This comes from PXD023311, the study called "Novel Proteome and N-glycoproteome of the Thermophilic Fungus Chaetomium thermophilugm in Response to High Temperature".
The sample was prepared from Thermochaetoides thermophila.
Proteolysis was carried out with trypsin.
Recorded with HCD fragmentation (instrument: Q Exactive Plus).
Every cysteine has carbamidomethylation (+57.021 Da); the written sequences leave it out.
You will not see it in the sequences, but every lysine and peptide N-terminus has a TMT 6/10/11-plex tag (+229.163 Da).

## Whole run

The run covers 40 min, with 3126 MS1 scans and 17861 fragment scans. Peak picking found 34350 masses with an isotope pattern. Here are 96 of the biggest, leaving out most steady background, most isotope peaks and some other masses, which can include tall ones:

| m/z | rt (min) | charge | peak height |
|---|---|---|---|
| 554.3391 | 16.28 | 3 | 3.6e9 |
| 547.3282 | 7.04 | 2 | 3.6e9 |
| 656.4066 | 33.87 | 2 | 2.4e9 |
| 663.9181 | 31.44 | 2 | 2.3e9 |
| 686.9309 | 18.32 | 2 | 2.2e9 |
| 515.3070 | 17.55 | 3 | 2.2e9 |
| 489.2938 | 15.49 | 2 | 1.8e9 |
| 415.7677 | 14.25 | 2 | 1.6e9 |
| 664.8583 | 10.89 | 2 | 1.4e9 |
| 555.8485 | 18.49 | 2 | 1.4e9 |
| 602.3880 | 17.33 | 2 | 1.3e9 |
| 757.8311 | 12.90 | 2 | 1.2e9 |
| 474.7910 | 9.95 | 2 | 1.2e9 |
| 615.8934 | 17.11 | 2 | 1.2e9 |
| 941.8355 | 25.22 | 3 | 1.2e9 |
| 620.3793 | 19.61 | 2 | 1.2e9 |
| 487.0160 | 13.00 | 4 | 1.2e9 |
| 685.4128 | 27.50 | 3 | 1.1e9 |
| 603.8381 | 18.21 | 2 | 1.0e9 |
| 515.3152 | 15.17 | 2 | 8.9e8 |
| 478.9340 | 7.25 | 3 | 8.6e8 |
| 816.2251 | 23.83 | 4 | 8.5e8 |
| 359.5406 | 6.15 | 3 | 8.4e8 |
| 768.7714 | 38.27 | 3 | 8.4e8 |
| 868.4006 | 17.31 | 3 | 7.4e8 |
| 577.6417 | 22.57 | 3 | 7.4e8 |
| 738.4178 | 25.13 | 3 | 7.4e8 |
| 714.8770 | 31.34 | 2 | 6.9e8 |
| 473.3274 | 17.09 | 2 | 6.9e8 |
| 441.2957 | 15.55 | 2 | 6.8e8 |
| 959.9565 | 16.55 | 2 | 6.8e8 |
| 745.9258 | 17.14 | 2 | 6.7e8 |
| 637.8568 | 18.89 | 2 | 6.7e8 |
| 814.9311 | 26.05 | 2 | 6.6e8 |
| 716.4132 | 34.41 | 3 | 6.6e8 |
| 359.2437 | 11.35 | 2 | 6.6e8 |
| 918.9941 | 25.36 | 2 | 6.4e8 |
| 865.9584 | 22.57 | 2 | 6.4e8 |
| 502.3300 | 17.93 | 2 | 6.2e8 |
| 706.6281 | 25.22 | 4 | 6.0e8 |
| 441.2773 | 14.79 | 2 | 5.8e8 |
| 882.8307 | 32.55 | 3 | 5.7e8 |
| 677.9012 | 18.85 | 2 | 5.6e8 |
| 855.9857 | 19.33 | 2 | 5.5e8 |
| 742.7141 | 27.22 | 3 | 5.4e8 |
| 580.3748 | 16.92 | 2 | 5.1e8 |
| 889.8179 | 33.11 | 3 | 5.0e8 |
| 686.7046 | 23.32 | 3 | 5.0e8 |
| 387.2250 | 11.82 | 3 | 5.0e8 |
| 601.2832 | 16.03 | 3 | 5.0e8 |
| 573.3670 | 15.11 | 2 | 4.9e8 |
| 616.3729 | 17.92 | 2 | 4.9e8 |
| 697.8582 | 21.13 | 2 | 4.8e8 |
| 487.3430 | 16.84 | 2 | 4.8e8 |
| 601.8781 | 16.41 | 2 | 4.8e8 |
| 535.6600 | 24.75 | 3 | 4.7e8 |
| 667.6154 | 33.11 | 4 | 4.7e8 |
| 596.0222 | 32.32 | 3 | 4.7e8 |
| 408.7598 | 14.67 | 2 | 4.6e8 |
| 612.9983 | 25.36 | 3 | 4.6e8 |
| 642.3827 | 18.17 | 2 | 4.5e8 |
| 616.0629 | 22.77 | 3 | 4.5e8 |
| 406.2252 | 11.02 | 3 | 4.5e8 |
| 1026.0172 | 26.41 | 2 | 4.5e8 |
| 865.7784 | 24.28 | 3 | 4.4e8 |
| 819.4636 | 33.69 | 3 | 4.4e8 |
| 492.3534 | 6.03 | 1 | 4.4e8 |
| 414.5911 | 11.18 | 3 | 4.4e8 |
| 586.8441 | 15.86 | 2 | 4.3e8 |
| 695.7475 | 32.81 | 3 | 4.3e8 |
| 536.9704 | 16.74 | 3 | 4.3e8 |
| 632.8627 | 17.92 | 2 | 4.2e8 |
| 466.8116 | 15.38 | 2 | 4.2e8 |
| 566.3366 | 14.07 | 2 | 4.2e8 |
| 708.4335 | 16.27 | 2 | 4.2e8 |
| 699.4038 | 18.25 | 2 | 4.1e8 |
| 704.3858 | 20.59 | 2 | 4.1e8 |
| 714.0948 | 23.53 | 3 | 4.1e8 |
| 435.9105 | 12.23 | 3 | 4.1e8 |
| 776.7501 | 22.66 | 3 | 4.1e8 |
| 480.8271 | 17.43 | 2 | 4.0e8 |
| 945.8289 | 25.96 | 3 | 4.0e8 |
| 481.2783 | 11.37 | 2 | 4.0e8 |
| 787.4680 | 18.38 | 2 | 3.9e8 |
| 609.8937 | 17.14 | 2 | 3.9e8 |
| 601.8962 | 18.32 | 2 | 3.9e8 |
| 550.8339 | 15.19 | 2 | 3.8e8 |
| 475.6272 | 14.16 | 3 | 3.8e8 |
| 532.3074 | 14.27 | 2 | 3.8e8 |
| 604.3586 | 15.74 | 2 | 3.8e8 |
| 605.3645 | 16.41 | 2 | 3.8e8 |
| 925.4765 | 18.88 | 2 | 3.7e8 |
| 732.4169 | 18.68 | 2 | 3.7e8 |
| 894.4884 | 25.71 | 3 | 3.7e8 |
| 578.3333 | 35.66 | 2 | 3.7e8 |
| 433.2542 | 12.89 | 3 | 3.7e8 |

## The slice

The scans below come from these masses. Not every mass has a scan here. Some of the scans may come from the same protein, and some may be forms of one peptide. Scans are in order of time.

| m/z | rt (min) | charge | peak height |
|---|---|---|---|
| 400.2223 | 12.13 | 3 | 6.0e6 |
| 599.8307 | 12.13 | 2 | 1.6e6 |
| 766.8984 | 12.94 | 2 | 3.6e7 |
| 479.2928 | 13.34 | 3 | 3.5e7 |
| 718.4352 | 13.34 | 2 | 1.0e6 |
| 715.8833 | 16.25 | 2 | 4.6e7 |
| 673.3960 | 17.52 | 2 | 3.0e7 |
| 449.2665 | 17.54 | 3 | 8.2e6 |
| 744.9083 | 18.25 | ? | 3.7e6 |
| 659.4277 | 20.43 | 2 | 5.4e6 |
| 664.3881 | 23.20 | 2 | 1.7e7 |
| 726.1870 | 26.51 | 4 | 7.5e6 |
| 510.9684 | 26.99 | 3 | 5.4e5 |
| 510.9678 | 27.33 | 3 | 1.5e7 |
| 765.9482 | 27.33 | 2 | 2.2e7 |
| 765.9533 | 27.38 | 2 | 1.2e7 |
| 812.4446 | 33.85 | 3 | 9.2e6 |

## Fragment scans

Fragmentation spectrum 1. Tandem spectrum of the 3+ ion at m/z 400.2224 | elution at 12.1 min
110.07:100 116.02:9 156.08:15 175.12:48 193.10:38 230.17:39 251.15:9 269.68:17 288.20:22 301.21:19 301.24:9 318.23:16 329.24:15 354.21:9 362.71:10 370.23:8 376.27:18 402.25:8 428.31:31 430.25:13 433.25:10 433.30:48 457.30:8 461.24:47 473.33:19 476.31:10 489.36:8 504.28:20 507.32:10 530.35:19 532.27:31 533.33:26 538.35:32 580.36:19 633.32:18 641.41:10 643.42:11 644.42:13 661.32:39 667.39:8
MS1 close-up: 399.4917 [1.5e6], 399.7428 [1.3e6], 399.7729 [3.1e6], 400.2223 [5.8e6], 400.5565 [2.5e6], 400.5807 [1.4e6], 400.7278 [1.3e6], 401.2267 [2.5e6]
Assignments: immonium H 110.07; y1 175.12; b2 461.24; intact tag 230.17; b4 661.32; y4 538.35; b3 532.27; y2 288.20; a3 504.28; b1 301.21; a4 633.32; y4 2+ 269.68; a2 433.25; int(HL) 251.15; y5 667.39
Proposed peptide: ACAEHLLR
Confidence in the match: firm, 99%
Could also be: none
Protein: tRNA uridine 5-carboxymethylaminomethyl modification enzyme C-terminal subdomain domain-containing protein (CTHT_0023580, G0S501, Chaetomium thermophilum)

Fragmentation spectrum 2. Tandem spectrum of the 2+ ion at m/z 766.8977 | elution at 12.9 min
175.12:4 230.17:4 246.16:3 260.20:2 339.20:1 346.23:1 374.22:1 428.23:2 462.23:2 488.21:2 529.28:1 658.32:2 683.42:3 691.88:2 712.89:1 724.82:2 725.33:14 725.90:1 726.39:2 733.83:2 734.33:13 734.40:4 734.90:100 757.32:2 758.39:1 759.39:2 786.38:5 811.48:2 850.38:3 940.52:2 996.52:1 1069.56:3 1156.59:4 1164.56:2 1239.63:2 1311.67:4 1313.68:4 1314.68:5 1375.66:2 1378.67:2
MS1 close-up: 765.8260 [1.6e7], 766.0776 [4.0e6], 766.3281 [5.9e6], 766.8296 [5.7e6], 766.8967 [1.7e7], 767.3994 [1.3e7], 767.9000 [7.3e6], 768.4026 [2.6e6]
Assignments: parent-CH4SO 2+ 734.90; b5-CH4SO 786.38; intact tag 230.17; y1 175.12; y10 1156.59; y2 246.16; b5 850.38; y6 683.42; y9 1069.56; y7 811.48; y8 940.52; b4-CH4SO 658.32; parent-NH3 2+ 758.39; b7-CH4SO 996.52; b3-CH4SO 529.28
Proposed peptide: M[Oxidation]SEEQPLQVAR
Confidence in the match: good, 90%
Could also be: none
Protein: 26S proteasome regulatory subunit 7 homolog (CTHT_0054470, G0SBR1, Chaetomium thermophilum)

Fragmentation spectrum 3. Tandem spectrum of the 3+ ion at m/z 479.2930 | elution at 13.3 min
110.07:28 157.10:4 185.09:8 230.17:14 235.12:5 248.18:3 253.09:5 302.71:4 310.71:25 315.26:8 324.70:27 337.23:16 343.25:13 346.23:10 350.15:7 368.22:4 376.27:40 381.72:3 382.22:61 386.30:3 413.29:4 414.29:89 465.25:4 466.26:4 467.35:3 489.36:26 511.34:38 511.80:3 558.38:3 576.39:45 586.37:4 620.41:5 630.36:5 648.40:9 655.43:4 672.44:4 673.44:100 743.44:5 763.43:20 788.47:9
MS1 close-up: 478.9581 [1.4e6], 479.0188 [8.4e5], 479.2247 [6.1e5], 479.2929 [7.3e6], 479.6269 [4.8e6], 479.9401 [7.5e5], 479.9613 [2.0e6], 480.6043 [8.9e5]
Assignments: y4 673.44; b2 414.29; b5 2+ 382.22; y3 576.39; y1 376.27; b3 511.34; immonium H 110.07; b4 2+ 324.70; y2 489.36; b5 763.43; y4 2+ 337.23; intact tag 230.17; b1 343.25; b4 648.40; y5 788.47; a1 315.26; int(PS) 185.09; int(PHD) 350.15; a4 620.41; int(PH) 235.12; int(HD) 253.09; b7-H2O 2+ 465.25; int(PS-CO) 157.10; y4-H2O 655.43; y3-H2O 558.38; a2 386.30; y7 2+ 511.80
Proposed peptide: IAPHDPSIK
Confidence in the match: firm, 99%
Could also be: none
Protein: EDC4-like protein pdc1 beta-propeller domain-containing protein (CTHT_0007720, G0RYS4, Chaetomium thermophilum)

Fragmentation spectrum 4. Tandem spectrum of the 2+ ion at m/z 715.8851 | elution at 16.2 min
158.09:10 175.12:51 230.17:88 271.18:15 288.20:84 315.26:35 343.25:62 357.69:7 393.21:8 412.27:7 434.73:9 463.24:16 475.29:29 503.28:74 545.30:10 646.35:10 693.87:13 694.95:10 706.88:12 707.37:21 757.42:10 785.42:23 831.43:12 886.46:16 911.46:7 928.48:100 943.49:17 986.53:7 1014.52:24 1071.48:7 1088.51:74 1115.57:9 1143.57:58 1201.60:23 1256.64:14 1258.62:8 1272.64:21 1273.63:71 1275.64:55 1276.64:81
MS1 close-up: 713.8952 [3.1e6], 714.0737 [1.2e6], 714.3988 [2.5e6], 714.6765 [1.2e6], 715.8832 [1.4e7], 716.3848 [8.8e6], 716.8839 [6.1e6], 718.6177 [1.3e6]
Assignments: y9 928.48; intact tag 230.17; y2 288.20; b2 503.28; y10 1088.51; b1 343.25; b9 1143.57; y1 175.12; a1 315.26; a2 475.29; b8 1014.52; b5 785.42; parent-NH3 2+ 707.37; b7 943.49; b6 886.46; y2-NH3 271.18; y8 831.43; parent-H2O 2+ 706.88; a5 757.42; y6 646.35; y1-NH3 158.09; y5 545.30; a9 1115.57; a8 986.53; y10-NH3 1071.48; y9-NH3 911.46
Proposed peptide: LCPNATGAELR
Confidence in the match: firm, 99%
Could also be: none
Protein: 26S proteasome regulatory subunit 7 homolog (CTHT_0054470, G0SBR1, Chaetomium thermophilum)

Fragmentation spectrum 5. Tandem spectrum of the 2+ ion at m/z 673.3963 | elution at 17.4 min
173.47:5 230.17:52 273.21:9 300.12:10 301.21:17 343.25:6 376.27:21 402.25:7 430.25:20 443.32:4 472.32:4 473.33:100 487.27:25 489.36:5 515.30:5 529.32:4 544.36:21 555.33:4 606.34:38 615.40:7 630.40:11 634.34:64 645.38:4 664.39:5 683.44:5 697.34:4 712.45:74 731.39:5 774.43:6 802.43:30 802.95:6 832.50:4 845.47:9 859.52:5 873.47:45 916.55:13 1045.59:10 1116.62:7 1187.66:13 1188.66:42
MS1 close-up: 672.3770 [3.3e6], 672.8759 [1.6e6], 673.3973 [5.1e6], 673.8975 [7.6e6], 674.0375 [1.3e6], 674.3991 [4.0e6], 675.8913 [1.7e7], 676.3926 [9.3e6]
Assignments: y2 473.33; y5 712.45; b4 634.34; intact tag 230.17; b7 873.47; a4 606.34; b6 802.43; b3 487.27; y3 544.36; y1 376.27; b2 430.25; b1 301.21; y7 916.55; y8 1045.59; a1 273.21; a7 845.47; y4 615.40; a2 402.25; a6 774.43; parent-H2O 2+ 664.39; y6 859.52; b5 731.39
Proposed peptide: AEGFPAAPK
Confidence in the match: firm, 99%
Could also be: none
Protein: Reticulon-like protein (CTHT_0038600, G0S8M4, Chaetomium thermophilum)

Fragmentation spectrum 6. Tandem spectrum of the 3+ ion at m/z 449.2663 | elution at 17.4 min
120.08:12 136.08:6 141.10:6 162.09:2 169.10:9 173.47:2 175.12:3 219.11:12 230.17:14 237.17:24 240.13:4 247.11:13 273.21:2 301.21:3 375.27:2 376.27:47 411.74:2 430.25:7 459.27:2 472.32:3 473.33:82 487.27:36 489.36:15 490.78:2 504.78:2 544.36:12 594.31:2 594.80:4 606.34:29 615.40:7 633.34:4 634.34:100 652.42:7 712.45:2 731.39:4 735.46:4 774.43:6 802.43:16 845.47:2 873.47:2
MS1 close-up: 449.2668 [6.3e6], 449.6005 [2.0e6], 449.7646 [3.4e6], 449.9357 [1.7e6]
The same neutral mass as scan 5, in a different charge state and at about the same time. Recurring here: that scan's b5, b6, b7, y1, y2, y3, y4 and y5.
Assignments: b4 634.34; y2 473.33; y1 376.27; b3 487.27; a4 606.34; y2 2+ 237.17; b6 802.43; intact tag 230.17; immonium F 120.08; y3 544.36; int(PA) 169.10; y4 615.40; b2 430.25; a6 774.43; int(PA-CO) 141.10; b5 731.39; int(PAA) 240.13; b1 301.21; b7 873.47; a3 459.27; a1 273.21; y5 712.45; a7 845.47
Proposed peptide: AEGFPAAPK
Confidence in the match: firm, 99%
Could also be: none
Protein: Reticulon-like protein (CTHT_0038600, G0S8M4, Chaetomium thermophilum)

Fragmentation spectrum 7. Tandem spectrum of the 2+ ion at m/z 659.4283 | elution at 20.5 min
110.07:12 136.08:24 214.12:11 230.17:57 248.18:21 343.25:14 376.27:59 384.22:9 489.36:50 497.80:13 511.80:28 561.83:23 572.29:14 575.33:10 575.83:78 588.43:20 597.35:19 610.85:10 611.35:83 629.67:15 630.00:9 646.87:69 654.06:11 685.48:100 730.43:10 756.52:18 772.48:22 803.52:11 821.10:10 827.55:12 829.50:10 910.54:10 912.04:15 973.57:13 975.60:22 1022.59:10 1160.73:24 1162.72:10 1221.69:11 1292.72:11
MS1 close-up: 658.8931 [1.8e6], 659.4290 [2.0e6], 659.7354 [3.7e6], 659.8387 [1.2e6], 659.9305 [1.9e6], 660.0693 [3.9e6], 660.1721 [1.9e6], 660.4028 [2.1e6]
Assignments: y1 376.27; intact tag 230.17; y2 489.36; y7 975.60; y3 588.43; b1 343.25; y5 803.52; b6 829.50; b5 730.43
Proposed peptide: ITASQVLK
Confidence in the match: firm, 99%
Could also be: none
Protein: non-specific serine/threonine protein kinase (CTHT_0023200, G0S4Q9, Chaetomium thermophilum)

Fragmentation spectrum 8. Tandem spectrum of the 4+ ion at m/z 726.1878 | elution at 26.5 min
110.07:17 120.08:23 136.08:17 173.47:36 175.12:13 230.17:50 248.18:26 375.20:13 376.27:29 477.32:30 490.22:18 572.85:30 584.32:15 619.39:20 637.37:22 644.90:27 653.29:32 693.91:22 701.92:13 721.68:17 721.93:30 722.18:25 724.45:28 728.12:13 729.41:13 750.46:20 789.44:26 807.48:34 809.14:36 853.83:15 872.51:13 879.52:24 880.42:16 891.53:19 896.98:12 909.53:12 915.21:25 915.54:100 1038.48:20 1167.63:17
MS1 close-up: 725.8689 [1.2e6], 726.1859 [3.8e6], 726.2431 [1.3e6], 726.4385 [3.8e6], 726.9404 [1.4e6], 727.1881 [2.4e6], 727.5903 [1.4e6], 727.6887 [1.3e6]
Assignments: intact tag 230.17; b15 3+ 809.14; b10 2+ 807.48; parent-NH3 4+ 721.93; y2 477.32; b6 2+ 572.85; y1 376.27; y7 2+ 644.90; parent-NH3 4+ iso1 722.18; y11 2+ 879.52; b8 2+ 693.91; b7 2+ 637.37; b9 2+ 750.46; parent-H2O 4+ 721.68; y16 3+ 853.83; y8 2+ 701.92
Proposed peptide: LEISKDELLNPIKQ[Deamidated]DTK
Confidence in the match: good, 90%
Could also be: none
Protein: Inorganic pyrophosphatase (CTHT_0054290, G0SBP3, Chaetomium thermophilum)

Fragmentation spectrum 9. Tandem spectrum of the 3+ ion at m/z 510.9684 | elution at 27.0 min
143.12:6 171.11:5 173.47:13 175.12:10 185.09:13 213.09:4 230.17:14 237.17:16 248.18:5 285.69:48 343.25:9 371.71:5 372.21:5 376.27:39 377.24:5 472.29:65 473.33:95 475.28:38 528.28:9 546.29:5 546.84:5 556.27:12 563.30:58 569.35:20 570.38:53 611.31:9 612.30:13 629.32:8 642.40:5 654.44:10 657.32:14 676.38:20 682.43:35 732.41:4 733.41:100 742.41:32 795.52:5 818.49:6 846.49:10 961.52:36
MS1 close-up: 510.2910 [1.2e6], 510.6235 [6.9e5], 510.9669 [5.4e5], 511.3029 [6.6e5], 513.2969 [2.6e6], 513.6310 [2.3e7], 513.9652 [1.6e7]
Assignments: b5 733.41; y2 473.33; b3 563.30; y3 570.38; y3 2+ 285.69; y1 376.27; b7 961.52; b4 676.38; y2 2+ 237.17; intact tag 230.17; int(DP-CO) 185.09; b6 846.49; a6 818.49; int(LG-CO) 143.12; b1 377.24; int(LG) 171.11; int(DP) 213.09
Proposed peptide: FADLGIDPPK
Confidence in the match: firm, 99%
Could also be: none
Protein: 26S proteasome regulatory subunit 7 homolog (CTHT_0054470, G0SBR1, Chaetomium thermophilum)

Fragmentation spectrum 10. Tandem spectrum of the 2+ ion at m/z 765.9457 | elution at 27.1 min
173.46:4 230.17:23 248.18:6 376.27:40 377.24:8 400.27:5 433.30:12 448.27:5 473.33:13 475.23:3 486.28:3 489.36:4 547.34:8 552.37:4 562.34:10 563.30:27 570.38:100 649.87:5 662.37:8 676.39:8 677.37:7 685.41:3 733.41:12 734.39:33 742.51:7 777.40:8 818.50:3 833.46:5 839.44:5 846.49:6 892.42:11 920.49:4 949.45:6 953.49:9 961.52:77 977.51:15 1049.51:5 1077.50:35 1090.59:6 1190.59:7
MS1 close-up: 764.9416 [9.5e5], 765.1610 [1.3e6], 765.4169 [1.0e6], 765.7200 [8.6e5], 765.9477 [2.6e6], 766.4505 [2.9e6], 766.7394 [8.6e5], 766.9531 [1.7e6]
The same neutral mass as scan 9, in a different charge state and at about the same time. The peaks in common include that scan's b3, b4, b5, b6, b7, y1, y2 and y3.
Assignments: y3 570.38; b7 961.52; y1 376.27; b3 563.30; intact tag 230.17; y2 473.33; b5 733.41; b1 377.24; b4 676.39; b6 846.49; b2 448.27; y3-H2O 552.37; y4 685.41; a6 818.50
Proposed peptide: FADLGIDPPK
Confidence in the match: firm, 99%
Could also be: none
Protein: 26S proteasome regulatory subunit 7 homolog (CTHT_0054470, G0SBR1, Chaetomium thermophilum)

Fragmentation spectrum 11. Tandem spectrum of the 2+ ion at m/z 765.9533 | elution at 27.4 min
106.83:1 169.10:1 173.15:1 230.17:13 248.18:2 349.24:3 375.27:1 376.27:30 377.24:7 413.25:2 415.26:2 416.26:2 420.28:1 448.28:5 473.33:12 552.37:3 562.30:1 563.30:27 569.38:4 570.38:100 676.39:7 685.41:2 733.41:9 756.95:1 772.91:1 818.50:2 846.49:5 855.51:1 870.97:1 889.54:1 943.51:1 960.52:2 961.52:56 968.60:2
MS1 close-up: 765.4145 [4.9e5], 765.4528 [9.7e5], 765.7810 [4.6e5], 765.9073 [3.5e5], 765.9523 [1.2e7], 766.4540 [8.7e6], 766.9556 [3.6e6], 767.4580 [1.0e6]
Same neutral mass as scan 9, at another charge and at about the same time. The peaks in common include scan 9's b3, b4, b5, b6, b7, y1, y2 and y3.
Assignments: y3 570.38; b7 961.52; y1 376.27; b3 563.30; intact tag 230.17; y2 473.33; b5 733.41; b1 377.24; b4 676.39; b6 846.49; b2 448.28; y3-H2O 552.37; a1 349.24; a6 818.50; y4 685.41; y7 968.60; y6 855.51; parent-H2O 2+ 756.95; a2 420.28; b7-H2O 943.51
Proposed peptide: FADLGIDPPK
Confidence in the match: good, 90%
Could also be: none
Protein: 26S proteasome regulatory subunit 7 homolog (CTHT_0054470, G0SBR1, Chaetomium thermophilum)

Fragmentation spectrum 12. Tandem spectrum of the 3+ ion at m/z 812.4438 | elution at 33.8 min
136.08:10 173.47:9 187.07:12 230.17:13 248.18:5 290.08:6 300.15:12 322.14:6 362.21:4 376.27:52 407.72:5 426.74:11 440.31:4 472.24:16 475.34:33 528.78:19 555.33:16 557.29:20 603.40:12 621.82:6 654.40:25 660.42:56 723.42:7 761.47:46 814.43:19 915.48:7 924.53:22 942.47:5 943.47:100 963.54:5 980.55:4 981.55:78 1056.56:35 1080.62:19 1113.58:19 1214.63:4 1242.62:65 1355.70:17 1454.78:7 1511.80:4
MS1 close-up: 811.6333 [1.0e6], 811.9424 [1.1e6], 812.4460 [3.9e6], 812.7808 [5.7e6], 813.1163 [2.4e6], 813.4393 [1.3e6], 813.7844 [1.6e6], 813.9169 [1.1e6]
Assignments: b6 943.47; y7 981.55; b9 1242.62; y4 660.42; y1 376.27; y5 761.47; b7 1056.56; y2 475.34; b4 654.40; y6 924.53; b5 814.43; b8 1113.58; y8 1080.62; b10 1355.70; b3 555.33; intact tag 230.17; int(GE) 187.07; int(EIG) 300.15; y3 603.40; immonium Y 136.08; b11 1454.78; a6 915.48; int(GYT) 322.14; int(CE) 290.08; y7-H2O 963.54; a9 1214.63; b12 1511.80; b2 440.31
Proposed peptide: PLDVCEIGELVGYTGQVK
Confidence in the match: firm, 99%
Could also be: none
Protein: Inorganic pyrophosphatase (CTHT_0054290, G0SBP3, Chaetomium thermophilum)

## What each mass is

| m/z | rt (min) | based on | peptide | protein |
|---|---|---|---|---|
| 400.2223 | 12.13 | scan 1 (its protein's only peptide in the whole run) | ACAEHLLR | tRNA uridine 5-carboxymethylaminomethyl modification enzyme C-terminal subdomain domain-containing protein (G0S501) (rests on one peptide) |
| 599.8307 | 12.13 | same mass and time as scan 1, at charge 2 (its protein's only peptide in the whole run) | ACAEHLLR | tRNA uridine 5-carboxymethylaminomethyl modification enzyme C-terminal subdomain domain-containing protein (G0S501) (rests on one peptide) |
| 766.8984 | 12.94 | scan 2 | M[Oxidation]SEEQPLQVAR | 26S proteasome regulatory subunit 7 homolog (G0SBR1) |
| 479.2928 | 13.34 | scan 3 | IAPHDPSIK | EDC4-like protein pdc1 beta-propeller domain-containing protein (G0RYS4) |
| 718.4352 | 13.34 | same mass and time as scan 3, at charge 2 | IAPHDPSIK | EDC4-like protein pdc1 beta-propeller domain-containing protein (G0RYS4) |
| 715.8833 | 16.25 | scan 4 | LCPNATGAELR | 26S proteasome regulatory subunit 7 homolog (G0SBR1) |
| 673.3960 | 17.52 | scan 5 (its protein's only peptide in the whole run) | AEGFPAAPK | Reticulon-like protein (G0S8M4) (rests on one peptide) |
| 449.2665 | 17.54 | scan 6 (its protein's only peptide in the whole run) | AEGFPAAPK | Reticulon-like protein (G0S8M4) (rests on one peptide) |
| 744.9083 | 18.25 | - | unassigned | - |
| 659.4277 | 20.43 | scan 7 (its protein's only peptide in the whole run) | ITASQVLK | non-specific serine/threonine protein kinase (G0S4Q9) (rests on one peptide) |
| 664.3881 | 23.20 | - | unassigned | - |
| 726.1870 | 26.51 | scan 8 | LEISKDELLNPIKQ[Deamidated]DTK | Inorganic pyrophosphatase (G0SBP3) |
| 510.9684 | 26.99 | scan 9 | FADLGIDPPK | 26S proteasome regulatory subunit 7 homolog (G0SBR1) |
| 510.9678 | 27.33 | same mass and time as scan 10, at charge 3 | FADLGIDPPK | 26S proteasome regulatory subunit 7 homolog (G0SBR1) |
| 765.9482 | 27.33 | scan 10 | FADLGIDPPK | 26S proteasome regulatory subunit 7 homolog (G0SBR1) |
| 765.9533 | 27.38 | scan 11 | FADLGIDPPK | 26S proteasome regulatory subunit 7 homolog (G0SBR1) |
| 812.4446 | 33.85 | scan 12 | PLDVCEIGELVGYTGQVK | Inorganic pyrophosphatase (G0SBP3) |

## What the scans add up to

- Scans 2, 4, 9, 10 and 11: 3 peptides of 26S proteasome regulatory subunit 7 homolog (CTHT_0054470, G0SBR1, Chaetomium thermophilum). These scans cover residues 87-97, 203-212 and 378-388 of its 435 residues.
- Scans 8 and 12: 2 peptides of Inorganic pyrophosphatase (CTHT_0054290, G0SBP3, Chaetomium thermophilum). These scans cover residues 156-172 and 217-234 of its 386 residues.